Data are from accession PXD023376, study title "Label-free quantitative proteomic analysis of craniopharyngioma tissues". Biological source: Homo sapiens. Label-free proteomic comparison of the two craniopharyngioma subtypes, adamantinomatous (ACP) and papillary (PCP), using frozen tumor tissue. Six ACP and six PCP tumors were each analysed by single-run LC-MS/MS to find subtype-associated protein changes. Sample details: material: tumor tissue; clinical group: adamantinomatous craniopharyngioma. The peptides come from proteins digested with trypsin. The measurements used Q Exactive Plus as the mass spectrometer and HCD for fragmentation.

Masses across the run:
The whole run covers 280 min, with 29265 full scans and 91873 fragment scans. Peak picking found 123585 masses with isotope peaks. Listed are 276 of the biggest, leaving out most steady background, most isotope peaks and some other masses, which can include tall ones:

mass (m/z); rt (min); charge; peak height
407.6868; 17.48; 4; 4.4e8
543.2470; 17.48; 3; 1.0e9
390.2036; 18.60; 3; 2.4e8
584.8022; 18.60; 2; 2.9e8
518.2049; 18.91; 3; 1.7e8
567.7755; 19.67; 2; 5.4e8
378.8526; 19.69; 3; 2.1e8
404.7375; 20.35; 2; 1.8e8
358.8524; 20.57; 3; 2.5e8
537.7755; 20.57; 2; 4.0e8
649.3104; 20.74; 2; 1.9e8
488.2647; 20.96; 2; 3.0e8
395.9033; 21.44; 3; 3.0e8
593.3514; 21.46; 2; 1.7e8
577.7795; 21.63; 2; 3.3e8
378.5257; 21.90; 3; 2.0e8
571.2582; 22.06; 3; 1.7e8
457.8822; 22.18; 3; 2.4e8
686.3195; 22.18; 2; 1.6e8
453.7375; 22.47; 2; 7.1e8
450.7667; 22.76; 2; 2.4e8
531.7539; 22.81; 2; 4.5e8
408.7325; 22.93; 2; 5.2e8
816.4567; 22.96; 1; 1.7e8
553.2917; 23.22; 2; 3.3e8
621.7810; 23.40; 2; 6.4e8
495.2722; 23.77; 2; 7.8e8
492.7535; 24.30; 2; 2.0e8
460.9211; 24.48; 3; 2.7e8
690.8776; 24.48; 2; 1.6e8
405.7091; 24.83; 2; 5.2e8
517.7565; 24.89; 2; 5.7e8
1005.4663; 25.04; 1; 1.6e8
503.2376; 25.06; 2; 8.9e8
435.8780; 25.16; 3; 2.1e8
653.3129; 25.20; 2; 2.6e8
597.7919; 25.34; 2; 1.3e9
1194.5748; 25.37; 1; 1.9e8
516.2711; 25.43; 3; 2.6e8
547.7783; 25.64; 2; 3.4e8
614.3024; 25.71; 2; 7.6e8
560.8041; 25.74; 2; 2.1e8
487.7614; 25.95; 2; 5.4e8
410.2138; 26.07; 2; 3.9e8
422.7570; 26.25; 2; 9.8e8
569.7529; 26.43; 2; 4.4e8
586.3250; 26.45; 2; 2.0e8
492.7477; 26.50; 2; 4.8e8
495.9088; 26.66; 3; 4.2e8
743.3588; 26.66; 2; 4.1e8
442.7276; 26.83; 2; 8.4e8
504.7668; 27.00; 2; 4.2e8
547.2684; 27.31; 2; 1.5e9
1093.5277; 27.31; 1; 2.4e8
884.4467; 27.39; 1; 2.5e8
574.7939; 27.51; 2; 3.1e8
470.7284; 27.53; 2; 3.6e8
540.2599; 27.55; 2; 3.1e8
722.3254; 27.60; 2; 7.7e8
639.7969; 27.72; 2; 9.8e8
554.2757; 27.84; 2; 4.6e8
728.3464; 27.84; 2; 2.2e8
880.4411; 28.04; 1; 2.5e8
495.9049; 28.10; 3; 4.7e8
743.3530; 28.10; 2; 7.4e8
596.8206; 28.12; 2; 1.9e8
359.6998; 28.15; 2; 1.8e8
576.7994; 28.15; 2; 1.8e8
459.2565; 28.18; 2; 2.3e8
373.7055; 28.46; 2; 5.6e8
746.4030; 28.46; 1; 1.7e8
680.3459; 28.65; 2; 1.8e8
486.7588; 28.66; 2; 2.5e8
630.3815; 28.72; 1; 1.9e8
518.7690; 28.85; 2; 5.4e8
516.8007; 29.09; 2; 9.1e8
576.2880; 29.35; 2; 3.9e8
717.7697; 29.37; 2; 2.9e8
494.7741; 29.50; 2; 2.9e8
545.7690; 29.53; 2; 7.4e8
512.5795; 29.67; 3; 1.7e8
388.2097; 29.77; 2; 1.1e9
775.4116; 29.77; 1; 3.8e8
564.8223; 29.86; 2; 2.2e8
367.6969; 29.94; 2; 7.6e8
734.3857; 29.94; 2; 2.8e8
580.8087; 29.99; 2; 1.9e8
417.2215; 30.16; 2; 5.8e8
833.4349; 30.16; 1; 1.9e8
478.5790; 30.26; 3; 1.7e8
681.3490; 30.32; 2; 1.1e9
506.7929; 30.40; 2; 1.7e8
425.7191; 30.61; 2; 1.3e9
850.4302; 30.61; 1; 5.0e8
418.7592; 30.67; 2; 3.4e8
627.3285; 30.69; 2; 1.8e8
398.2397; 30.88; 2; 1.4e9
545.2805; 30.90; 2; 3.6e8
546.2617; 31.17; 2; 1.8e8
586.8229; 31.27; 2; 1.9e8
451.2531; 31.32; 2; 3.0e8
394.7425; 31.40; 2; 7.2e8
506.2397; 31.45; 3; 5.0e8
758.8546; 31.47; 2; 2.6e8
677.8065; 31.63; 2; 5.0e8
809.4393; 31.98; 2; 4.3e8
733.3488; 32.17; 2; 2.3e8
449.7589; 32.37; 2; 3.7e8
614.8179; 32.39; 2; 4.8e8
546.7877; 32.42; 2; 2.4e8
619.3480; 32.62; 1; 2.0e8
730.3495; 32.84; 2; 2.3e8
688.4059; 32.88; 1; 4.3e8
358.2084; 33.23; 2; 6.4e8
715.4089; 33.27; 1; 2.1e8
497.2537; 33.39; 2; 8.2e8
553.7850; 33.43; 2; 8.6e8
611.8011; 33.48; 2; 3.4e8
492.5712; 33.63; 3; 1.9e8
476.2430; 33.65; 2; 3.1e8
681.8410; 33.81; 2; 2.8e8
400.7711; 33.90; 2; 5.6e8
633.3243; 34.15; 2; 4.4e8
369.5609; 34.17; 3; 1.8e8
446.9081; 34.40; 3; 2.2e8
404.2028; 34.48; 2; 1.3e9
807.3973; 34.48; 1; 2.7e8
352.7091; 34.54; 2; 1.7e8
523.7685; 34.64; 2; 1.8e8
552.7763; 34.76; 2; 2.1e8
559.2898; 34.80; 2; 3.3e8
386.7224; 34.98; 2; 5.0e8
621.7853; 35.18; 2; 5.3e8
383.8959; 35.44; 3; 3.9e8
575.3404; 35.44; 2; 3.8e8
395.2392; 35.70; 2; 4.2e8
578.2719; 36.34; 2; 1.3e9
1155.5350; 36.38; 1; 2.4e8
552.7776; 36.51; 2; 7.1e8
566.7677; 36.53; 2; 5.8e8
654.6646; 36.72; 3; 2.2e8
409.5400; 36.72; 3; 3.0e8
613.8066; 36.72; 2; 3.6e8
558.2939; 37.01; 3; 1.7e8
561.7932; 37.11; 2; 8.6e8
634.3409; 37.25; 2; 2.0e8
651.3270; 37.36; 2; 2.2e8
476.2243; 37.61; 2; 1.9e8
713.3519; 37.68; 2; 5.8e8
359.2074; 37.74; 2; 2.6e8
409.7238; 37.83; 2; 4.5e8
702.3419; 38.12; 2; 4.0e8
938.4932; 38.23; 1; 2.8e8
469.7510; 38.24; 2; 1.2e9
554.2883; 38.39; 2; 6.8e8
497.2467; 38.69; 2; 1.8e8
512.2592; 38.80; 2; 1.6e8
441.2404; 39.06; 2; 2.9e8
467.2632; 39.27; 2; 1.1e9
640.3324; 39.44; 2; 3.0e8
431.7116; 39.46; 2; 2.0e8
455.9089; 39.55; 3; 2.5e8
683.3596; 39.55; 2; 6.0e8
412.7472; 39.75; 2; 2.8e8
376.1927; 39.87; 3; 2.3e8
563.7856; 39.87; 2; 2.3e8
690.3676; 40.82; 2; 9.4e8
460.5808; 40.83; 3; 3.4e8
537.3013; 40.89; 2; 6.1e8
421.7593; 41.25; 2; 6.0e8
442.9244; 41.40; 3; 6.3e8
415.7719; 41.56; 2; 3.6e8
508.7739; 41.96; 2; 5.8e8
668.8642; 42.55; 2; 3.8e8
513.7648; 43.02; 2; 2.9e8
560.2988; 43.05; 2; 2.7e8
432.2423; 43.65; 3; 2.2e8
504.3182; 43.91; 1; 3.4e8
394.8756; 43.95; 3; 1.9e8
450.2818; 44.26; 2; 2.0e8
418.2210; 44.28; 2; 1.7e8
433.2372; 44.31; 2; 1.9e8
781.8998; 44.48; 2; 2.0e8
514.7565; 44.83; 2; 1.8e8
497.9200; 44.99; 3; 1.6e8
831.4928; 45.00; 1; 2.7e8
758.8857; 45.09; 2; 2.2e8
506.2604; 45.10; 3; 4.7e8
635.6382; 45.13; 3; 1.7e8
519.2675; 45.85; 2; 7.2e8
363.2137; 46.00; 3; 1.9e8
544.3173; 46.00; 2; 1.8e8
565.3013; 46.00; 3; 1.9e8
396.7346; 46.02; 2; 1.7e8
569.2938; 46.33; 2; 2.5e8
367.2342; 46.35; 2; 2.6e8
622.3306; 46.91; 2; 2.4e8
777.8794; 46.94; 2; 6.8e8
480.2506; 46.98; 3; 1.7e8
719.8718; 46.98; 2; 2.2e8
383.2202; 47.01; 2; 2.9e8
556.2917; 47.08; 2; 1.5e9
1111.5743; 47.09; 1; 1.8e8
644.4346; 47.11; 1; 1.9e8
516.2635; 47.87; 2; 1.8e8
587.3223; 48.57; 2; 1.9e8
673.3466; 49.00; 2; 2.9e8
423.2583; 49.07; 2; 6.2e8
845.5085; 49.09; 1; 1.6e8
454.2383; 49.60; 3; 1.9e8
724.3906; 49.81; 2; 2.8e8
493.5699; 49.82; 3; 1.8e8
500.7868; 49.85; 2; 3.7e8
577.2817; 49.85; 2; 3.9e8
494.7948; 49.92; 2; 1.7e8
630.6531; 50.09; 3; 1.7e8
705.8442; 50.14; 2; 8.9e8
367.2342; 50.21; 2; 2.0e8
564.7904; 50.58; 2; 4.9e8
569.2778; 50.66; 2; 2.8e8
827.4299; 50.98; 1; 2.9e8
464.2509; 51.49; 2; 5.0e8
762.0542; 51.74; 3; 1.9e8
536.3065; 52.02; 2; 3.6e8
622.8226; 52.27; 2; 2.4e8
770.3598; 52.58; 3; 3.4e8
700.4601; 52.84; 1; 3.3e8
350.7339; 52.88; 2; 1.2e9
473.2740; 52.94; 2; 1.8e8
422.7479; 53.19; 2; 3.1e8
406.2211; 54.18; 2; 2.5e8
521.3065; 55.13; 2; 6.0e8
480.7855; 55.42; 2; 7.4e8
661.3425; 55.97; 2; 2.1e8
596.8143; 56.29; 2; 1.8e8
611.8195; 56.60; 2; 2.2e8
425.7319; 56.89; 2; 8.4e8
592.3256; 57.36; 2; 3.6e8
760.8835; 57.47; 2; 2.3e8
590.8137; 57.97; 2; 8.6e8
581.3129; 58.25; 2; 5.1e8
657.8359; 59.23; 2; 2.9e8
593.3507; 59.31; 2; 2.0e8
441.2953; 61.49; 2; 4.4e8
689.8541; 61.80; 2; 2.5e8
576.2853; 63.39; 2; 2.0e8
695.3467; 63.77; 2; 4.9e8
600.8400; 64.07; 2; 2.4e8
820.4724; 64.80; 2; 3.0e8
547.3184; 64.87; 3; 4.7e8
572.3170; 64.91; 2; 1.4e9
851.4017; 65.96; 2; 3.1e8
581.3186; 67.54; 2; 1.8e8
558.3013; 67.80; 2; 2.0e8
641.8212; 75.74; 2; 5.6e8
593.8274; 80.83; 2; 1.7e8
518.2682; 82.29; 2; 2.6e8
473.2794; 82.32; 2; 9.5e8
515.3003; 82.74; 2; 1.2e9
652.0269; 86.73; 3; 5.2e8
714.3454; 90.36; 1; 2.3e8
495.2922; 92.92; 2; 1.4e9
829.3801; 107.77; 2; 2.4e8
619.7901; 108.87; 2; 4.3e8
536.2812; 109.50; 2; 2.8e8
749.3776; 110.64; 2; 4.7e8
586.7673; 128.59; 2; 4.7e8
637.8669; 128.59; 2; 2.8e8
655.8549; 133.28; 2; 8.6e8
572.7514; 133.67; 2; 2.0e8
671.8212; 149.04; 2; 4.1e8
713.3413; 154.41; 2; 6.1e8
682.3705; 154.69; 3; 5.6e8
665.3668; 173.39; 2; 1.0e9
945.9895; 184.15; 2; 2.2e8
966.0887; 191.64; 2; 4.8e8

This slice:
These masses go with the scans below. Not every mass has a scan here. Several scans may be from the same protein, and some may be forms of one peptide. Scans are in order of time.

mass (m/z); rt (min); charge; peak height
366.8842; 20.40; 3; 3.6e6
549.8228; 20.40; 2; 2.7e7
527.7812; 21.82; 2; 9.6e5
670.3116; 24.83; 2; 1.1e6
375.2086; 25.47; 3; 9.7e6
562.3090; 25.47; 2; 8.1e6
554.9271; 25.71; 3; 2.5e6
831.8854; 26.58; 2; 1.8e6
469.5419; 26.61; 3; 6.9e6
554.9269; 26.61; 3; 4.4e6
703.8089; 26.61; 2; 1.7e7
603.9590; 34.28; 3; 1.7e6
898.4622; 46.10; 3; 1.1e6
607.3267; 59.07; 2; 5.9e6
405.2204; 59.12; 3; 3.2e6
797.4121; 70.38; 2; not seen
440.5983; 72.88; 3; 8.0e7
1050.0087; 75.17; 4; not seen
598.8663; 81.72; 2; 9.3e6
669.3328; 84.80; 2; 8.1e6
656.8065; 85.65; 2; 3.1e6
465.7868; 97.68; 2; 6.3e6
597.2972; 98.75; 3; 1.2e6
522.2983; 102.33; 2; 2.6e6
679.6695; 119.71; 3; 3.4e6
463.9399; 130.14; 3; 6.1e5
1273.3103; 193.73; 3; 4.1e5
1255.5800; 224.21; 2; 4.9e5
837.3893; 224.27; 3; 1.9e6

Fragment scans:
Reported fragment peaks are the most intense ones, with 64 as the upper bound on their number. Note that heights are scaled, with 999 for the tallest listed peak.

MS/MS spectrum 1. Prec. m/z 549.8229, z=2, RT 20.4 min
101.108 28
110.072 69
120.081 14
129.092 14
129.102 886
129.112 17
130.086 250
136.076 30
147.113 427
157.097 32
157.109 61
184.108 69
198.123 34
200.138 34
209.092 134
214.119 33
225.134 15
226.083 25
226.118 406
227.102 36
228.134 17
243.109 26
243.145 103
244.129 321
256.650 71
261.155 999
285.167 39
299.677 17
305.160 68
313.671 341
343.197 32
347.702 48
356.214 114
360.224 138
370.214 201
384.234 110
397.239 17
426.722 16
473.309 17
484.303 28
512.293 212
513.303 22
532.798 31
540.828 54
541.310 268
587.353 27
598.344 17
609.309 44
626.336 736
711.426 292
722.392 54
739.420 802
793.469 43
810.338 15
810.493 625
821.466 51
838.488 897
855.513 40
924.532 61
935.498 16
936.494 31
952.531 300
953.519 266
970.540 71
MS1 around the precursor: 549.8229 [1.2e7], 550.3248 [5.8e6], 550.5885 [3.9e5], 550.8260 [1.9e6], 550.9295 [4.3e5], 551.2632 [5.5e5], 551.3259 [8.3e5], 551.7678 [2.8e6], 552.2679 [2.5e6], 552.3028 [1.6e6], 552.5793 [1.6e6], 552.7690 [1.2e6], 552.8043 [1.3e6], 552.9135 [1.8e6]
What it could be:
1. RQVQNLVNK (prob. 99%)
Peak assignments: 147.113 y1; 261.155 y2; 360.224 y3; 473.309 y4; 587.353 y5; 285.167 b2; 384.234 b3; 512.293 b4; 256.650 b4²⁺; 626.336 b5; 313.671 b5²⁺; 739.420 b6; 370.214 b6²⁺; 838.488 b7; 952.531 b8; 129.102 y1-H2O; 130.086 y1-NH3; 243.145 y2-H2O; 244.129 y2-NH3; 343.197 y3-NH3; 609.309 b5-NH3; 305.160 b5-NH3²⁺; 722.392 b6-NH3; 821.466 b7-NH3; 935.498 b8-NH3; 129.112 a1; 598.344 a5; 711.426 a6; 810.493 a7; 924.532 a8; 541.310 parent-NH3²⁺; 200.138 internal QV-CO; 214.119 internal VN; 228.134 internal QV; 243.109 internal QN; 101.108 imm(K)

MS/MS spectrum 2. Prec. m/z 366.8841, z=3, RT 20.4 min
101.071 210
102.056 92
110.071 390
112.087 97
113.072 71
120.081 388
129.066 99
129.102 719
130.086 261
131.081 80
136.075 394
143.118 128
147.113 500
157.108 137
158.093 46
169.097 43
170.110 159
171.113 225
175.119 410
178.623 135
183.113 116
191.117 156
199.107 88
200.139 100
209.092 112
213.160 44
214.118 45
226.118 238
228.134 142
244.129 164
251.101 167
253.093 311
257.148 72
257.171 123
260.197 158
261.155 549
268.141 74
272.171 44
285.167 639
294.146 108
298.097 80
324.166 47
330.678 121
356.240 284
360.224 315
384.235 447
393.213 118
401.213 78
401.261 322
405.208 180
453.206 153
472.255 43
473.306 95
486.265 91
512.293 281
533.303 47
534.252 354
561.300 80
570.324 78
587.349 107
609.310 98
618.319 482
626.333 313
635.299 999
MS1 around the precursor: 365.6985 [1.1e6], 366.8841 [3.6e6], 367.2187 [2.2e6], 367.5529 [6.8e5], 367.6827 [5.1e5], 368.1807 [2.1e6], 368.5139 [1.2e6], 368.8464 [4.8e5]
The same neutral mass as scan 1, at another charge and at about the same time. The peaks in common include that scan's b3, b4, b5, y1, y2, y3, y4 and y5.
What it could be:
1. RQVQNLVNK (prob. 99%)
Peak assignments: 147.113 y1; 261.155 y2; 131.081 y2²⁺; 360.224 y3; 473.306 y4; 587.349 y5; 285.167 b2; 384.235 b3; 512.293 b4; 626.333 b5; 129.102 y1-H2O; 130.086 y1-NH3; 244.129 y2-NH3; 570.324 y5-NH3; 268.141 b2-NH3; 609.310 b5-NH3; 257.171 a2; 356.240 a3; 101.071 imm(Q); 112.087 imm(R-NH3)

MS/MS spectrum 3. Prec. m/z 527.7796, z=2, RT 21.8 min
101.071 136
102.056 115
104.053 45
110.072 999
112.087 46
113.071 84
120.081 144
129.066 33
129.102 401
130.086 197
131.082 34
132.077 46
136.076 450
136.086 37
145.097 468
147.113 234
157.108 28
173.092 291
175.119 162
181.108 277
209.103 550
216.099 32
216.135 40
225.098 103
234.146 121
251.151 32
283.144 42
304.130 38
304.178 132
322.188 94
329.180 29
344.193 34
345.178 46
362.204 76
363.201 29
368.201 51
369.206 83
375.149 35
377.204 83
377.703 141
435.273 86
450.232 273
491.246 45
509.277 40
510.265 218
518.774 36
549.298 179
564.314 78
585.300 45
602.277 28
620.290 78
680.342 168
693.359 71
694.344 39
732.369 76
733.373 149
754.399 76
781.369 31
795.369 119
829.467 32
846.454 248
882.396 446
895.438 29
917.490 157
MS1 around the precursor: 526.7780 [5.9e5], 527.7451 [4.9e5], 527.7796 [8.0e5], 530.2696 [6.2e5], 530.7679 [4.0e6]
What it could be:
1. HALLEEQSK (prob. 99%)
Peak assignments: 147.113 y1; 234.146 y2; 362.204 y3; 491.246 y4; 620.290 y5; 733.373 y6; 846.454 y7; 917.490 y8; 209.103 b2; 322.188 b3; 435.273 b4; 564.314 b5; 693.359 b6; 129.102 y1-H2O; 130.086 y1-NH3; 216.135 y2-H2O; 344.193 y3-H2O; 345.178 y3-NH3; 602.277 y5-H2O; 304.178 b3-H2O; 181.108 a2; 518.774 parent-H2O²⁺; 216.099 internal QS; 101.071 imm(Q); 102.056 imm(E); 110.072 imm(H)

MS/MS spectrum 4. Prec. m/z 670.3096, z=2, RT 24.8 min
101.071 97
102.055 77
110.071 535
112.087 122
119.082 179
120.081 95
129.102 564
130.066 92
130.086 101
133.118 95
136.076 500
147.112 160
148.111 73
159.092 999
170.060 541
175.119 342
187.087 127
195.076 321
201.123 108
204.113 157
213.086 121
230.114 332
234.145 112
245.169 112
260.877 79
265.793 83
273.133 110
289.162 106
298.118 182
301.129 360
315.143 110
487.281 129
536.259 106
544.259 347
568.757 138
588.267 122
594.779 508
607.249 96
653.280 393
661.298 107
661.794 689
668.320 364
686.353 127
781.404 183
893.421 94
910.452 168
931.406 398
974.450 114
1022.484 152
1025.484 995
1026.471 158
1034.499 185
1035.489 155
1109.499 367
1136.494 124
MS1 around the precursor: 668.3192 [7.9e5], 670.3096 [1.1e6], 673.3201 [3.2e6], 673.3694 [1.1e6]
What it could be:
1. WQDELNQHNR (prob. 99%)
Peak assignments: 175.119 y1; 289.162 y2; 668.320 y5; 781.404 y6; 910.452 y7; 1025.484 y8; 315.143 b2; 893.421 y7-NH3; 1136.494 y9-NH3; 568.757 y9-NH3²⁺; 298.118 b2-NH3; 661.298 parent-H2O²⁺; 661.794 parent-NH3²⁺; 101.071 imm(Q); 102.055 imm(E); 110.071 imm(H); 112.087 imm(R-NH3); 159.092 imm(W)

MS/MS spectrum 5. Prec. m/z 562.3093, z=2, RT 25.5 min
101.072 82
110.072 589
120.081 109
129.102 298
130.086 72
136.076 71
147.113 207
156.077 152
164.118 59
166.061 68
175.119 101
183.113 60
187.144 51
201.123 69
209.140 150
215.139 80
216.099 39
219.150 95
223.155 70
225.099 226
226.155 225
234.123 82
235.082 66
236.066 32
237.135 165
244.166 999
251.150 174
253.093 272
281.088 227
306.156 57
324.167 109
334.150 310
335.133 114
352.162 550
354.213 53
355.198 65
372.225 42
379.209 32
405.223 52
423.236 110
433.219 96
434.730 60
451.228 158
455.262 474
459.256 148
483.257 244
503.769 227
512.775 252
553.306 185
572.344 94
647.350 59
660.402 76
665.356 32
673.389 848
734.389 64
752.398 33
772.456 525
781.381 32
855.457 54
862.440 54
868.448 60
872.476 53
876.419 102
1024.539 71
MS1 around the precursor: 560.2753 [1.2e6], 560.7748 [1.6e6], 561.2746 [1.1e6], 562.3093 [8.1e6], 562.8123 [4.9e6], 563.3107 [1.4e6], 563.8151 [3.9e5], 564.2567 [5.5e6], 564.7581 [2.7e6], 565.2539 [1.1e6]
What it could be:
1. VN[Deamidated]HVTLSQPK (prob. 99%)
Peak assignments: 147.113 y1; 244.166 y2; 372.225 y3; 459.256 y4; 572.344 y5; 673.389 y6; 772.456 y7; 455.262 y8²⁺; 1024.539 y9; 512.775 y9²⁺; 352.162 b3; 451.228 b4; 665.356 b6; 752.398 b7; 129.102 y1-H2O; 130.086 y1-NH3; 226.155 y2-H2O; 354.213 y3-H2O; 355.198 y3-NH3; 503.769 y9-H2O²⁺; 334.150 b3-H2O; 335.133 b3-NH3; 433.219 b4-H2O; 647.350 b6-H2O; 734.389 b7-H2O; 862.440 b8-H2O; 324.167 a3; 423.236 a4; 553.306 parent-H2O²⁺; 183.113 internal VT-H2O; 187.144 internal TL-CO; 201.123 internal VT; 209.140 internal HV-CO; 215.139 internal TL; 216.099 internal SQ; 225.099 internal N[Deamidated]H-CO; 237.135 internal HV; 253.093 internal N[Deamidated]H; 101.072 imm(Q); 110.072 imm(H)

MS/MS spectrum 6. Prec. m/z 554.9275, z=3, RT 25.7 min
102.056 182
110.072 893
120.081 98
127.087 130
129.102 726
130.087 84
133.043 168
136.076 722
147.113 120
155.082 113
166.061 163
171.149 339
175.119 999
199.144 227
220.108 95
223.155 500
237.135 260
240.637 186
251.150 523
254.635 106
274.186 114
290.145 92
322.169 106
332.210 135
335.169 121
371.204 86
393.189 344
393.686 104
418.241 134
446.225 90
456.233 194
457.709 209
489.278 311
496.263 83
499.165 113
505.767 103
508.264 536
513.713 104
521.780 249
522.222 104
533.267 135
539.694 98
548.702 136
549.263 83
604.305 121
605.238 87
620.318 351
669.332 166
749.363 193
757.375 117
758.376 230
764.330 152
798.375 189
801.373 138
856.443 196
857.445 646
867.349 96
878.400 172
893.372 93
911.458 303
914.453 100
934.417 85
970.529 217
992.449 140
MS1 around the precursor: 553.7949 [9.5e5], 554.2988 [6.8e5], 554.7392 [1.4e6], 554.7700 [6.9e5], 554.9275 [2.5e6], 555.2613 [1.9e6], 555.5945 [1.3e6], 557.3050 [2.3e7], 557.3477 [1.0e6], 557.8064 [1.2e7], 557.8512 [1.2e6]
What it could be:
1. VRN[Deamidated]HYNEEMSNLR (prob. 98%)
Peak assignments: 175.119 y1; 489.278 y4; 620.318 y5; 749.363 y6; 878.400 y7; 992.449 y8; 371.204 b3; 508.264 b4; 254.635 b4²⁺; 393.189 b6²⁺; 457.709 b7²⁺; 120.081 b2-NH3²⁺; 513.713 b8-NH3²⁺; 102.056 imm(E); 110.072 imm(H); 136.076 imm(Y)

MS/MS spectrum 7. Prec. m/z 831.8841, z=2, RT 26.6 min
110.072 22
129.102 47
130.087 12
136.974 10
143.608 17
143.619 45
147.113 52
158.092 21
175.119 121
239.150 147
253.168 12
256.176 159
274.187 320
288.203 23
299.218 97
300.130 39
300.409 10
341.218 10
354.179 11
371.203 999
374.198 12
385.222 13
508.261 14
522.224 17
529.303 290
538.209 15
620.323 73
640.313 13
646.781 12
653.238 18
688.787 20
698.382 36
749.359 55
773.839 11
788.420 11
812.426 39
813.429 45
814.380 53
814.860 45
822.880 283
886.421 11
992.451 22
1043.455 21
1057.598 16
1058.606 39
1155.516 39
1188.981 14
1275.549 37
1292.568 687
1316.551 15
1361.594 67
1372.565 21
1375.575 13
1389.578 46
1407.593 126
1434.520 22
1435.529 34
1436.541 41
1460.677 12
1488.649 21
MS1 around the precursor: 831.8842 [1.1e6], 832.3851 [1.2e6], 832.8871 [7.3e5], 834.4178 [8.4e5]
Same neutral mass as scan 6, at another charge. Recurring here: scan 6's b3, b4, y1, y5, y6 and y8.
What it could be:
1. VRN[Deamidated]HYNEEMSNLR (prob. 99%)
Peak assignments: 175.119 y1; 288.203 y2; 620.323 y5; 749.359 y6; 992.451 y8; 1155.516 y9; 1292.568 y10; 646.781 y10²⁺; 1407.593 y11; 256.176 b2; 371.203 b3; 508.261 b4; 1043.455 b8; 522.224 b8²⁺; 1375.575 b11; 1488.649 b12; 158.092 y1-NH3; 385.222 y3-NH3; 1275.549 y10-NH3; 1389.578 y11-H2O; 773.839 y12-NH3²⁺; 239.150 b2-NH3; 354.179 b3-NH3; 822.880 parent-H2O²⁺; 110.072 imm(H)

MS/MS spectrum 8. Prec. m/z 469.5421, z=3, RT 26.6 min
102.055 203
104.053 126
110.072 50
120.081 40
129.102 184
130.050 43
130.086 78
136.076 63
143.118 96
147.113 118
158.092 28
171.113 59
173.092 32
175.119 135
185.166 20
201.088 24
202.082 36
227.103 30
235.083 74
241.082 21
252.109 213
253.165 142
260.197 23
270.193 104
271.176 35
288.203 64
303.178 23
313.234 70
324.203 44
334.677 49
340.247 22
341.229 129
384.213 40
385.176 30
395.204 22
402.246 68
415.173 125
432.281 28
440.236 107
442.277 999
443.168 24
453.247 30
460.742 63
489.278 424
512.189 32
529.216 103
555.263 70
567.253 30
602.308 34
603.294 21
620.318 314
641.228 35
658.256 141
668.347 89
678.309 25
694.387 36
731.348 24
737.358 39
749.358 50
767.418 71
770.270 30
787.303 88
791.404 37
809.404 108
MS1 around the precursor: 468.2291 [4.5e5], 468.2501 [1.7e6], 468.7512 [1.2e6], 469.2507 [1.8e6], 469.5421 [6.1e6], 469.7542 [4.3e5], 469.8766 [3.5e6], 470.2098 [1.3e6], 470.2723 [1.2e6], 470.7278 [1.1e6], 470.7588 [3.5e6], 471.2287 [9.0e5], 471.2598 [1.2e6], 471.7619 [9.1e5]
Against scan 7, the neutral mass is about 256.15 Da lighter. Recurring here: scan 7's y1, y2, y5 and y6. Moved by the same mass: scan 7's b4 to 252.109 (b2 here), b8 to 787.303 (b6 here).
What it could be:
1. NHYNEEMSNLR (prob. 99%)
Peak assignments: 175.119 y1; 288.203 y2; 402.246 y3; 489.278 y4; 620.318 y5; 749.358 y6; 252.109 b2; 415.173 b3; 529.216 b4; 658.256 b5; 787.303 b6; 158.092 y1-NH3; 270.193 y2-H2O; 271.176 y2-NH3; 602.308 y5-H2O; 603.294 y5-NH3; 731.348 y6-H2O; 235.083 b2-NH3; 512.189 b4-NH3; 641.228 b5-NH3; 770.270 b6-NH3; 102.055 imm(E); 104.053 imm(M); 110.072 imm(H); 136.076 imm(Y)

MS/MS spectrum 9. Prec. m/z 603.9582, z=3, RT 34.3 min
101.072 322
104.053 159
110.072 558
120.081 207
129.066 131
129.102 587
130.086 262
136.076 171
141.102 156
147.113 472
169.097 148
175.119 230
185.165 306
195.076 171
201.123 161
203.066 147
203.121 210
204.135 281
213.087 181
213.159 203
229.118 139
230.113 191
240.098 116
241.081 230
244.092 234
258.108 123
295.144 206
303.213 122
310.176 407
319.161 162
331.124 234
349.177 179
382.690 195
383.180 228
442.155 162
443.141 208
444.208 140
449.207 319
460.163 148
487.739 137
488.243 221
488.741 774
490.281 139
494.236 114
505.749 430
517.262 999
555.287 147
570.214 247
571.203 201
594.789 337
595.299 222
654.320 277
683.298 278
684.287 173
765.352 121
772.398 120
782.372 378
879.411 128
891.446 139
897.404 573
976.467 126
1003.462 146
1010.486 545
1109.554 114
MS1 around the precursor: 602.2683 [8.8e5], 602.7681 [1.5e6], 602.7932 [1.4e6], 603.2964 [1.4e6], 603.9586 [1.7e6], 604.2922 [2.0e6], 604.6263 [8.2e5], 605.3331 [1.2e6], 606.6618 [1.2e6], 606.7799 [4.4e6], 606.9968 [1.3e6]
What it could be:
1. QESDQLVLN[Deamidated]QHPASDK (prob. 90%)
2. QESDQLVLNQ[Deamidated]HPASDK (prob. 10%)
The peaks do not settle the modification site.
Peak assignments for the first candidate: 147.113 y1; 349.177 y3; 517.262 y5; 654.320 y6; 782.372 y7; 897.404 y8; 449.207 y8²⁺; 1010.486 y9; 505.749 y9²⁺; 1109.554 y10; 555.287 y10²⁺; 258.108 b2; 460.163 b4; 129.102 y1-H2O; 130.086 y1-NH3; 765.352 y7-NH3; 382.690 y7-H2O²⁺; 383.180 y7-NH3²⁺; 240.098 b2-H2O; 241.081 b2-NH3; 442.155 b4-H2O; 443.141 b4-NH3; 570.214 b5-H2O; 571.203 b5-NH3; 683.298 b6-H2O; 684.287 b6-NH3; 101.072 a1; 230.113 a2; 141.102 internal PA-CO; 169.097 internal PA; 185.165 internal LV-CO; 201.123 internal LN[Deamidated]-CO; 203.066 internal SD; 213.159 internal LV; 229.118 internal LN[Deamidated]; 244.092 internal DQ; 331.124 internal SDQ; 444.208 internal SDQL; 494.236 internal LN[Deamidated]QH; 110.072 imm(H)

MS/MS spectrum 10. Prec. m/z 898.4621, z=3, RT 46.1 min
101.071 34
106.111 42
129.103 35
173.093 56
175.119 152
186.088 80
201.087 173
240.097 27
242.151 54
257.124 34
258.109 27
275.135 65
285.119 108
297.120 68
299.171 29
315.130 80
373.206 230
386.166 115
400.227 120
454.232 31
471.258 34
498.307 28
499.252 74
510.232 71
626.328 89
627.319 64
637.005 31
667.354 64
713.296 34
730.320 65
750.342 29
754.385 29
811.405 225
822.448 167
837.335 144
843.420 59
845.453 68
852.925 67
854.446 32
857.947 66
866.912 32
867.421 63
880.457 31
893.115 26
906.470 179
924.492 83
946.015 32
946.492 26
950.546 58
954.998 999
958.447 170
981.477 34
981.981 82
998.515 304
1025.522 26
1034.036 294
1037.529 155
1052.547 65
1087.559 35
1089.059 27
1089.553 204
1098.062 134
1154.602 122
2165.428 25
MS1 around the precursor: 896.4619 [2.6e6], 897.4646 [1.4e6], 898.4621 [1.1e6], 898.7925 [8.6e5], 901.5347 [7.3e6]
What it could be:
1. AEGQLQASPPGAAEGHLEKPVPEPQR (prob. 99%)
Peak assignments: 175.119 y1; 400.227 y3; 626.328 y5; 822.448 y7; 950.546 y8; 857.947 y16²⁺; 906.470 y17²⁺; 954.998 y18²⁺; 998.515 y19²⁺; 1034.036 y20²⁺; 1098.062 y21²⁺; 1154.602 y22²⁺; 201.087 b2; 258.109 b3; 386.166 b4; 499.252 b5; 946.492 y18-NH3²⁺; 1089.059 y21-H2O²⁺; 240.097 b3-H2O; 1025.522 b21-H2O²⁺; 173.093 a2; 471.258 a5; 186.088 internal GQ; 242.151 internal QL; 297.120 internal EGQ-H2O; 299.171 internal GQL; 315.130 internal EGQ; 101.071 imm(Q)

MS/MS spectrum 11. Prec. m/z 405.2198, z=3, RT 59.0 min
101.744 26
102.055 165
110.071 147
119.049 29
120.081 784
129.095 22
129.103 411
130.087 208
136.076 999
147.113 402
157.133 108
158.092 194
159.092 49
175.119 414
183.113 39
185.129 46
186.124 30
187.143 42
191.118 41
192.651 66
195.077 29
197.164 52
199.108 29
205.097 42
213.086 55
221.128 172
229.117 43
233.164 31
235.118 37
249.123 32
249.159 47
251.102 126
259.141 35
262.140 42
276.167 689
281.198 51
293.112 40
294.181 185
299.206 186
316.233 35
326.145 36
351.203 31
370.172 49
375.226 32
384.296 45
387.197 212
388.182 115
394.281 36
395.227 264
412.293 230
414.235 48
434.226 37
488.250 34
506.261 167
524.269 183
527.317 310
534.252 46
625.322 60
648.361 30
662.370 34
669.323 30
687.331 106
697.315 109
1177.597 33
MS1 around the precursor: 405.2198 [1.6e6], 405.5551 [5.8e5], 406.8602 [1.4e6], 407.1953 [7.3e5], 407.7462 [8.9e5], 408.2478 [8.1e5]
What it could be:
1. KGLIDYETFK (prob. 99%)
Peak assignments: 147.113 y1; 294.181 y2; 395.227 y3; 524.269 y4; 687.331 y5; 186.124 b2; 299.206 b3; 412.293 b4; 527.317 b5; 129.103 y1-H2O; 130.087 y1-NH3; 506.261 y4-H2O; 669.323 y5-H2O; 281.198 b3-H2O; 394.281 b4-H2O; 384.296 a4; 221.128 internal TF-CO; 229.117 internal ID; 249.123 internal TF; 293.112 internal YE; 102.055 imm(E); 120.081 imm(F); 136.076 imm(Y)

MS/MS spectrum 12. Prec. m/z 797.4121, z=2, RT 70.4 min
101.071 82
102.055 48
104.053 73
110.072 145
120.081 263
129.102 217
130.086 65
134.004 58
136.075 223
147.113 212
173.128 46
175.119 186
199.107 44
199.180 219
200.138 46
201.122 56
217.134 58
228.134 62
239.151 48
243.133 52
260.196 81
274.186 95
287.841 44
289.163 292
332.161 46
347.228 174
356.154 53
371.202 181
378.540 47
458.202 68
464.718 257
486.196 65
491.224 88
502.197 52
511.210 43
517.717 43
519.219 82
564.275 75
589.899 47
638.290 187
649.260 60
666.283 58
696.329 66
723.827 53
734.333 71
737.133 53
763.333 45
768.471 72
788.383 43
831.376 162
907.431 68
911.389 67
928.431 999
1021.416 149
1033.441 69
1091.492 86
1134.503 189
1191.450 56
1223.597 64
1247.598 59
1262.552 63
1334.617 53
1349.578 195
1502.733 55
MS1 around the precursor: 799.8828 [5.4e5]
What it could be:
1. VRN[Deamidated]NYDEEIISLK (prob. 95%)
Peak assignments: 147.113 y1; 260.196 y2; 347.228 y3; 1223.597 y10; 371.202 b3; 763.333 b6; 1021.416 b8; 511.210 b8²⁺; 1134.503 b9; 1247.598 b10; 1334.617 b11; 129.102 y1-H2O; 130.086 y1-NH3; 239.151 b2-NH3; 102.055 imm(E); 136.075 imm(Y)

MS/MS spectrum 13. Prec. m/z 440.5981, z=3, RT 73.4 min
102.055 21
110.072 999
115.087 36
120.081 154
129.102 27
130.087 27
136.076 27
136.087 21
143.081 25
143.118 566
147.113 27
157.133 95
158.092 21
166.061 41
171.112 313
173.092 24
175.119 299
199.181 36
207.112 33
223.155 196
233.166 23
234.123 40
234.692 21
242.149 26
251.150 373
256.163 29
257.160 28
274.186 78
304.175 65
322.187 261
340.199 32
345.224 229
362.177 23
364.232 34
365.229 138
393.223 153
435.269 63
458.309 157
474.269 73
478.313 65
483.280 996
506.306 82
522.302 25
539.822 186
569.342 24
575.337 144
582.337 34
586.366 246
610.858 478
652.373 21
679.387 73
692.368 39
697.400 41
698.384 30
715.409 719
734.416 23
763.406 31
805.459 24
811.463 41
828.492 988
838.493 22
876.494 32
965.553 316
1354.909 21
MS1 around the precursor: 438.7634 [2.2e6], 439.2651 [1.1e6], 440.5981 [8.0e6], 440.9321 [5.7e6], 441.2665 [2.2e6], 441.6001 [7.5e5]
What it could be:
1. LQIHLQ[Deamidated]GQLLR (prob. 40%)
2. LQILHQ[Deamidated]GQLLR (prob. 30%)
3. anything else (prob. 30%)
These differ by one swap of neighbours.
Peak assignments for the first candidate: 175.119 y1; 586.366 y5; 715.409 y6; 828.492 y7; 965.553 y8; 483.280 y8²⁺; 539.822 y9²⁺; 242.149 b2; 734.416 b6; 158.092 y1-NH3; 569.342 y5-NH3; 698.384 y6-NH3; 811.463 y7-NH3; 223.155 internal IH-CO; 251.150 internal IH; 364.232 internal IHL; 110.072 imm(H)

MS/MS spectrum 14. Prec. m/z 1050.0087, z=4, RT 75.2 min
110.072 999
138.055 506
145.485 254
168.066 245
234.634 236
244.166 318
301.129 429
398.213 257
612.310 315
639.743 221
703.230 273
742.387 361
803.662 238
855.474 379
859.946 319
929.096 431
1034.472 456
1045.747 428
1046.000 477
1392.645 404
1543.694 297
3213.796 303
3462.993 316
What it could be:
1. HYQTLVIQLPGYPQHQTVTTTEITHHGTC[Carbamidomethyl]QDVN[Deamidated]HNK (prob. 55%)
2. anything else (prob. 45%)
Peak assignments: 398.213 y3; 612.310 y5; 1392.645 y24²⁺; 1034.472 y27³⁺; 301.129 b2; 742.387 b6; 855.474 b7; 1045.747 parent-NH3⁴⁺; 110.072 imm(H); 1046.000 parent-NH3⁴⁺ isotope

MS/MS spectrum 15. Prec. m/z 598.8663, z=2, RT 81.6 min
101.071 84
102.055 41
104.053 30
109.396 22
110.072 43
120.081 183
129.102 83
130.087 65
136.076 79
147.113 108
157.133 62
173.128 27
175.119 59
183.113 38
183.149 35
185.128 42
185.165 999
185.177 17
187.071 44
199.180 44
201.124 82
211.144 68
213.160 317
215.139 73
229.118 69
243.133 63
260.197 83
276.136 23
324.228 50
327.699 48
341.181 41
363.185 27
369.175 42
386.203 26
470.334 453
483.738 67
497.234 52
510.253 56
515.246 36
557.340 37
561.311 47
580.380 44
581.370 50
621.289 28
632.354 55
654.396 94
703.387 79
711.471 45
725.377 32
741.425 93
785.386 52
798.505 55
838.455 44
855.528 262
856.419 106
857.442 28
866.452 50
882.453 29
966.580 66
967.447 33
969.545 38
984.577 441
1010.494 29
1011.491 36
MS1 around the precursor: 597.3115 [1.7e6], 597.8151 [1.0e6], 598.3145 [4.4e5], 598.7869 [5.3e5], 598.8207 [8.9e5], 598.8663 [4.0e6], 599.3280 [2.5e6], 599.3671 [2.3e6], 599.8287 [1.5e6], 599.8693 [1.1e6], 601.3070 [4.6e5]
What it could be:
1. VIEGSLQPIIK (prob. 99%)
Peak assignments: 147.113 y1; 260.197 y2; 470.334 y4; 711.471 y6; 798.505 y7; 855.528 y8; 984.577 y9; 213.160 b2; 129.102 y1-H2O; 130.087 y1-NH3; 581.370 y5-NH3; 185.165 a2; 173.128 internal SL-CO; 183.113 internal SL-H2O; 183.149 internal PI-CO; 187.071 internal EG; 201.124 internal SL; 211.144 internal PI; 215.139 internal IE-CO; 243.133 internal IE; 324.228 internal PII; 386.203 internal GSLQ; 101.071 imm(Q); 102.055 imm(E)

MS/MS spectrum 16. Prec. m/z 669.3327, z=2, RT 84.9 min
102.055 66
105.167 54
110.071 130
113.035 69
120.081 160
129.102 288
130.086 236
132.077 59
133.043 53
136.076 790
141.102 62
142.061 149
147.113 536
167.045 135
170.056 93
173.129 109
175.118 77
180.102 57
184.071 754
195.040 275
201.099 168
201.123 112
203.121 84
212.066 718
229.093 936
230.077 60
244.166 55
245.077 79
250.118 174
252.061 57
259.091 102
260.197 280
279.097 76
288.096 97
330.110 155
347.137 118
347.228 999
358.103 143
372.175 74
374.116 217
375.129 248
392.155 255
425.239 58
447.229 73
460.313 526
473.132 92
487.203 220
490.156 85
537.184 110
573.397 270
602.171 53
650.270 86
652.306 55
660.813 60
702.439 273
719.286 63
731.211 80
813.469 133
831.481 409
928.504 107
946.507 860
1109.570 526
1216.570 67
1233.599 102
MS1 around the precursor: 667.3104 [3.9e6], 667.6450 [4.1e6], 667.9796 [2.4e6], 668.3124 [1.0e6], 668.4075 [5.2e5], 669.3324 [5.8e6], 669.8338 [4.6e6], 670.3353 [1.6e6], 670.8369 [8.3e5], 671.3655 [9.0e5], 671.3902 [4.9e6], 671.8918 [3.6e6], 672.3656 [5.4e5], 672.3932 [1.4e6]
Compared with scan 12, the neutral mass is about 256.16 Da lighter. Shared peaks include scan 12's y1, y2 and y3.
What it could be:
1. NNYDEEIISLK (prob. 99%)
Peak assignments: 147.113 y1; 260.197 y2; 347.228 y3; 460.313 y4; 573.397 y5; 702.439 y6; 831.481 y7; 946.507 y8; 1109.570 y9; 229.093 b2; 392.155 b3; 129.102 y1-H2O; 130.086 y1-NH3; 813.469 y7-H2O; 928.504 y8-H2O; 212.066 b2-NH3; 375.129 b3-NH3; 490.156 b4-NH3; 201.099 a2; 660.813 parent-NH3²⁺; 173.129 internal IS-CO; 201.123 internal IS; 245.077 internal DE; 259.091 internal EE; 279.097 internal YD; 372.175 internal EEI; 374.116 internal DEE; 487.203 internal DEEI; 537.184 internal YDEE; 102.055 imm(E); 136.076 imm(Y)

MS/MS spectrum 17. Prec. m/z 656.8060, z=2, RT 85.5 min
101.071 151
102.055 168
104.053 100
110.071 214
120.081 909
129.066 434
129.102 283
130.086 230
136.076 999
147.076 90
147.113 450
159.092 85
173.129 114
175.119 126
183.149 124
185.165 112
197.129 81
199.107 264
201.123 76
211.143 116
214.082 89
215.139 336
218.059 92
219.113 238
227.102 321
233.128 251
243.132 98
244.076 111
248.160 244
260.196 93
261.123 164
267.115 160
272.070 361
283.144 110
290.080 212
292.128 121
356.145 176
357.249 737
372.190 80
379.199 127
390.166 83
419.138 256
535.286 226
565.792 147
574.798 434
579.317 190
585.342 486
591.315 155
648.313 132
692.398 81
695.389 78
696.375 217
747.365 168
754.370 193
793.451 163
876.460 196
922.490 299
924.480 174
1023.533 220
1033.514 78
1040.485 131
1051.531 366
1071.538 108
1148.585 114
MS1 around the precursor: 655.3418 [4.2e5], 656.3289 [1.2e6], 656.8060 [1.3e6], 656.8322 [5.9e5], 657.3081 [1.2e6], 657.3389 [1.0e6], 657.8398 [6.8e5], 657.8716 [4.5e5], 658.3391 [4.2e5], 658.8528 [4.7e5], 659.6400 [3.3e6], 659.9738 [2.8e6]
What it could be:
1. EC[Carbamidomethyl]FYQPMPLK (prob. 99%)
Peak assignments: 147.113 y1; 260.196 y2; 357.249 y3; 585.342 y5; 876.460 y7; 1023.533 y8; 290.080 b2; 129.102 y1-H2O; 130.086 y1-NH3; 696.375 y6-NH3; 272.070 b2-H2O; 419.138 b3-H2O; 102.055 a1; 183.149 internal PL-CO; 211.143 internal PL; 292.128 internal YQ; 101.071 imm(Q); 104.053 imm(M); 120.081 imm(F); 136.076 imm(Y)

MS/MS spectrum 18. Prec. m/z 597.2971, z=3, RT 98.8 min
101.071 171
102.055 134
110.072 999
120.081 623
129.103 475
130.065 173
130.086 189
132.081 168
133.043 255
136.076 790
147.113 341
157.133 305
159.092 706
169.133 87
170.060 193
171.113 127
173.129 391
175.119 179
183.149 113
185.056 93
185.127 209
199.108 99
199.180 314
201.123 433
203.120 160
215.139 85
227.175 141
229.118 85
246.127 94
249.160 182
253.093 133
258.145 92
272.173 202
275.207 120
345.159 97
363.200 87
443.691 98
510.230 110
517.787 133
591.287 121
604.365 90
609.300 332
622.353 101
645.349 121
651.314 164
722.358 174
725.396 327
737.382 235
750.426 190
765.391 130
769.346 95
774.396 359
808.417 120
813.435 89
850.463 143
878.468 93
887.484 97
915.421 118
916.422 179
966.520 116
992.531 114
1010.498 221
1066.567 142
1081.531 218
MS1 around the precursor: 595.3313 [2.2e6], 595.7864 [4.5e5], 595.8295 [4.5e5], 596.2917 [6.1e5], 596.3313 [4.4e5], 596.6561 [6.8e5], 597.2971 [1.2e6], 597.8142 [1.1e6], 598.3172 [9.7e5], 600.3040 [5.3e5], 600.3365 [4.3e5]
What it could be:
1. WSDYTLHLPTGSDVAK (prob. 60%)
2. anything else (prob. 40%)
Peak assignments: 147.113 y1; 774.396 y8; 887.484 y9; 129.103 y1-H2O; 130.086 y1-NH3; 201.123 y2-NH3; 246.127 a2; 591.287 parent-H2O³⁺; 110.072 imm(H); 136.076 imm(Y); 159.092 imm(W)
Apparently also in the isolation window: IAC[Carbamidomethyl]LDFSLQK, 2+, precursor 597.81. Ions: 185.127 b2; 345.159 b3; 622.353 y5; 737.382 y6; 850.463 y7; 1010.498 y8; 1081.531 y9

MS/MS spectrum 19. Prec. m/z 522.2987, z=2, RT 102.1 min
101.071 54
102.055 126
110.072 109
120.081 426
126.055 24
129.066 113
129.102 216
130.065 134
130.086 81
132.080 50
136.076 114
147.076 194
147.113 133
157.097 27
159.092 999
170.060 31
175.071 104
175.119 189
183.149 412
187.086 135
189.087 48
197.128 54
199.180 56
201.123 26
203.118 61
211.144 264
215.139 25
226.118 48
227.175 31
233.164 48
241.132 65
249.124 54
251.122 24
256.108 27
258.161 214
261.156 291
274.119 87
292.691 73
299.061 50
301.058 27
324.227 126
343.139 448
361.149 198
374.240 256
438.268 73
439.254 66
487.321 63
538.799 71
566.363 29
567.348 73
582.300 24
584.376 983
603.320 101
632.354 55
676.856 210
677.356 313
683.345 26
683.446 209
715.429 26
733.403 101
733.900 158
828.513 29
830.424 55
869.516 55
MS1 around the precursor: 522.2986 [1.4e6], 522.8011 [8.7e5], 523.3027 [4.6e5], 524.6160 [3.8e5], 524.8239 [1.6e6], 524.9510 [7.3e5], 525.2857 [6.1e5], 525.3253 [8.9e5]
What it could be:
1. SSWVPLLNK (prob. 99%)
Peak assignments: 147.113 y1; 261.156 y2; 374.240 y3; 487.321 y4; 584.376 y5; 292.691 y5²⁺; 683.446 y6; 869.516 y7; 175.071 b2; 361.149 b3; 129.102 y1-H2O; 130.086 y1-NH3; 567.348 y5-NH3; 343.139 b3-H2O; 147.076 a2; 183.149 internal PL-CO; 197.128 internal VP; 199.180 internal LL-CO; 211.144 internal PL; 227.175 internal LL; 256.108 internal SW-H2O; 274.119 internal SW; 324.227 internal PLL; 438.268 internal PLLN; 159.092 imm(W)

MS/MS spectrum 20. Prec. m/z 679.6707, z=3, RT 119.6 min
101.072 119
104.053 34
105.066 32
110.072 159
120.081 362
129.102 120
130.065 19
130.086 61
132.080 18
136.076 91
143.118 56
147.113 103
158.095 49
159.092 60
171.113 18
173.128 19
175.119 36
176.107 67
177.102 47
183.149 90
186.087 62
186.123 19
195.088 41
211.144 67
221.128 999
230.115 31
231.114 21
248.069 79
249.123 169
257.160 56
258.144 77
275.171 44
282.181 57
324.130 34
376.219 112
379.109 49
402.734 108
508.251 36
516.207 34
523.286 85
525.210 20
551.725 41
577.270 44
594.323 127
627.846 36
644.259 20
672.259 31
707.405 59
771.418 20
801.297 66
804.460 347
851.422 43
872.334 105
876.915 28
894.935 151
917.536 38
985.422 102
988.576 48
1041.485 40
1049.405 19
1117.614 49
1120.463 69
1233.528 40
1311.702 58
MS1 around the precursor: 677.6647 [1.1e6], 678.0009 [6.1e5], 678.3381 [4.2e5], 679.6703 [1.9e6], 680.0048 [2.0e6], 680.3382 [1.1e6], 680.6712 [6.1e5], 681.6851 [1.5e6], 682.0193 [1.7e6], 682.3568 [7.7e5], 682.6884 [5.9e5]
What it could be:
1. TFSC[Carbamidomethyl]MVGHEALPLAFTQK (prob. 99%)
Peak assignments: 147.113 y1; 275.171 y2; 376.219 y3; 523.286 y4; 594.323 y5; 707.405 y6; 804.460 y7; 402.734 y7²⁺; 917.536 y8; 988.576 y9; 1117.614 y10; 627.846 y11²⁺; 1311.702 y12; 771.418 y14²⁺; 851.422 y15²⁺; 894.935 y16²⁺; 249.123 b2; 1049.405 b9; 525.210 b9²⁺; 1120.463 b10; 1233.528 b11; 129.102 y1-H2O; 130.086 y1-NH3; 257.160 y2-H2O; 258.144 y2-NH3; 231.114 b2-H2O; 516.207 b9-H2O²⁺; 551.725 b10-H2O²⁺; 221.128 a2; 183.149 internal LP-CO; 195.088 internal GH; 211.144 internal LP; 230.115 internal TQ; 248.069 internal SC[Carbamidomethyl]; 282.181 internal ALP; 324.130 internal GHE; 379.109 internal SC[Carbamidomethyl]M; 101.072 imm(Q); 104.053 imm(M); 110.072 imm(H); 120.081 imm(F)

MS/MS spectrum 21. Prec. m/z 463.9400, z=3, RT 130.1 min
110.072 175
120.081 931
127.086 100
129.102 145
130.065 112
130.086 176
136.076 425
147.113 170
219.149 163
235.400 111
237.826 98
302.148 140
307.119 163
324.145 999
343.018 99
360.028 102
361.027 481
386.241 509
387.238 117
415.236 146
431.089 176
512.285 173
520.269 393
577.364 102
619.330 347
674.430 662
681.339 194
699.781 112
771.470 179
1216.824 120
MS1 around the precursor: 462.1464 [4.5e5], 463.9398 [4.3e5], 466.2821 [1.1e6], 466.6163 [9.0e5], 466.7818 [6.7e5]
What it could be:
1. WHPVVPPFGLIK (prob. 99%)
Peak assignments: 147.113 y1; 577.364 y5; 674.430 y6; 771.470 y7; 386.241 y7²⁺; 324.145 b2; 520.269 b4; 619.330 b5; 129.102 y1-H2O; 130.086 y1-NH3; 302.148 internal PFG; 415.236 internal PFGL; 512.285 internal PPFGL; 110.072 imm(H); 120.081 imm(F)

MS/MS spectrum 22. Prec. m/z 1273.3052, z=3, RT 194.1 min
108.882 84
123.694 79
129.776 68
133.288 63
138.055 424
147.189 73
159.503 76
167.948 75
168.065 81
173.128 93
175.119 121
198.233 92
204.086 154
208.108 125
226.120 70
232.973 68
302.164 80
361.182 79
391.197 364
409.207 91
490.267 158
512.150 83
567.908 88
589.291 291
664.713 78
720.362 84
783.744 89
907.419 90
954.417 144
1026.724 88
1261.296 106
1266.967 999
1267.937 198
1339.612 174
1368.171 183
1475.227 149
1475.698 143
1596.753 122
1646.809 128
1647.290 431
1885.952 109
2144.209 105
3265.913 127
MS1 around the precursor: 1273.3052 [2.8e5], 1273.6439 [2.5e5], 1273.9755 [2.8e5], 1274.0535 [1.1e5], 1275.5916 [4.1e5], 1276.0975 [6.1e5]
What it could be:
1. QPVTVTELVDSGILRPSTVNELESGQISYDEVGER via the M+1 peak (prob. 60%)
2. anything else (prob. 40%)
Peak assignments: 175.119 y1; 361.182 y3; 589.291 y5; 954.417 y8; 1339.612 y12; 1368.171 y25²⁺; 1475.227 y27²⁺; 1646.809 y30²⁺; 226.120 b2; 208.108 b2-H2O; 409.207 b4-NH3; 1266.967 parent-H2O³⁺

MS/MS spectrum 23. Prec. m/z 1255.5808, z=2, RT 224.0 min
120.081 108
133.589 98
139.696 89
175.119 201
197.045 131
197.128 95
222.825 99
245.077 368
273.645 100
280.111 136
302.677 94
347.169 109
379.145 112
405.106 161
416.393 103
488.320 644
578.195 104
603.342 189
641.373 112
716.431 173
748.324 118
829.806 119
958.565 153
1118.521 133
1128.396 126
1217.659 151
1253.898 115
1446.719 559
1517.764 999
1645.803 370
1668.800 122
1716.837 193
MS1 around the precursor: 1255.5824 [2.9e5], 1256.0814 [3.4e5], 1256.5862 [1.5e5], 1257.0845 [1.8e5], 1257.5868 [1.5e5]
What it could be:
1. ELDEC[Carbamidomethyl]FAQANDQMEILDSLIR (prob. 99%)
Peak assignments: 175.119 y1; 488.320 y4; 603.342 y5; 716.431 y6; 958.565 y8; 1217.659 y10; 1446.719 y12; 1517.764 y13; 1645.803 y14; 1716.837 y15; 245.077 internal DE; 347.169 internal FAQ; 379.145 internal C[Carbamidomethyl]FA; 405.106 internal DEC[Carbamidomethyl]; 120.081 imm(F)

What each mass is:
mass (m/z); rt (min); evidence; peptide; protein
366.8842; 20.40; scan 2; RQVQNLVNK; DSP
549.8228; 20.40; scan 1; RQVQNLVNK; DSP
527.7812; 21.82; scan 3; HALLEEQSK; ACTN4
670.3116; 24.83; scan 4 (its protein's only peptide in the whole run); WQDELNQHNR; ENGASE (rests on one peptide)
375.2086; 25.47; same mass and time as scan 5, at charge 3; VN[Deamidated]HVTLSQPK; B2M
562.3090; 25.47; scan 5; VN[Deamidated]HVTLSQPK; B2M
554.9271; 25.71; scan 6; VRN[Deamidated]HYNEEMSNLR; DSP
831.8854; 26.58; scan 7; VRN[Deamidated]HYNEEMSNLR; DSP
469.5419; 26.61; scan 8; NHYNEEMSNLR; DSP
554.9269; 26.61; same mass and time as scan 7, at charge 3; VRN[Deamidated]HYNEEMSNLR; DSP
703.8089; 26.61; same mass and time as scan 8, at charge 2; NHYNEEMSNLR; DSP
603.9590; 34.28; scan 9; QESDQLVLN[Deamidated]QHPASDK (site uncertain); DSP
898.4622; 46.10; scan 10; AEGQLQASPPGAAEGHLEKPVPEPQR; NDUFV3
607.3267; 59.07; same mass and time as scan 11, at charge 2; KGLIDYETFK; DSP
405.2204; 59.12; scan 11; KGLIDYETFK; DSP
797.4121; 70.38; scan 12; VRN[Deamidated]NYDEEIISLK; DSP
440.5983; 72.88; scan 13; LQIHLQ[Deamidated]GQLLR (only a guess); -
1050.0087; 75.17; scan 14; HYQTLVIQLPGYPQHQTVTTTEITHHGTC[Carbamidomethyl]QDVN[Deamidated]HNK (uncertain); DSP, if the peptide is right
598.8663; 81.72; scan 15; VIEGSLQPIIK; POSTN
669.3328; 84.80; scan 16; NNYDEEIISLK; DSP
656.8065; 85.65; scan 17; EC[Carbamidomethyl]FYQPMPLK; TMED5
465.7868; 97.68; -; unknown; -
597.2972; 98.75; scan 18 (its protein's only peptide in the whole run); WSDYTLHLPTGSDVAK (uncertain); TMEM168, if the peptide is right (rests on one peptide)
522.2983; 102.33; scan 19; SSWVPLLNK; SFRP1
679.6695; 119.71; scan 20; TFSC[Carbamidomethyl]MVGHEALPLAFTQK; IGHA1 (or a close relative)
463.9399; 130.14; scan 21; WHPVVPPFGLIK; CHRD
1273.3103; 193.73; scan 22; QPVTVTELVDSGILRPSTVNELESGQISYDEVGER via the M+1 peak (uncertain); DSP, if the peptide is right
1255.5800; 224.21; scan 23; ELDEC[Carbamidomethyl]FAQANDQMEILDSLIR; DSP
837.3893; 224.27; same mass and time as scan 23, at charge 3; ELDEC[Carbamidomethyl]FAQANDQMEILDSLIR; DSP

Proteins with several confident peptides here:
- Scans 1, 2, 6, 7, 8, 9, 11, 12, 16 and 23: 8 peptides of Desmoplakin (DSP, P15924). These scans cover residues 106-126, 331-346, 433-441, 1195-1207, 1351-1363 and 2485-2494 of its 2871 residues. Scans 14 and 22 may belong here too.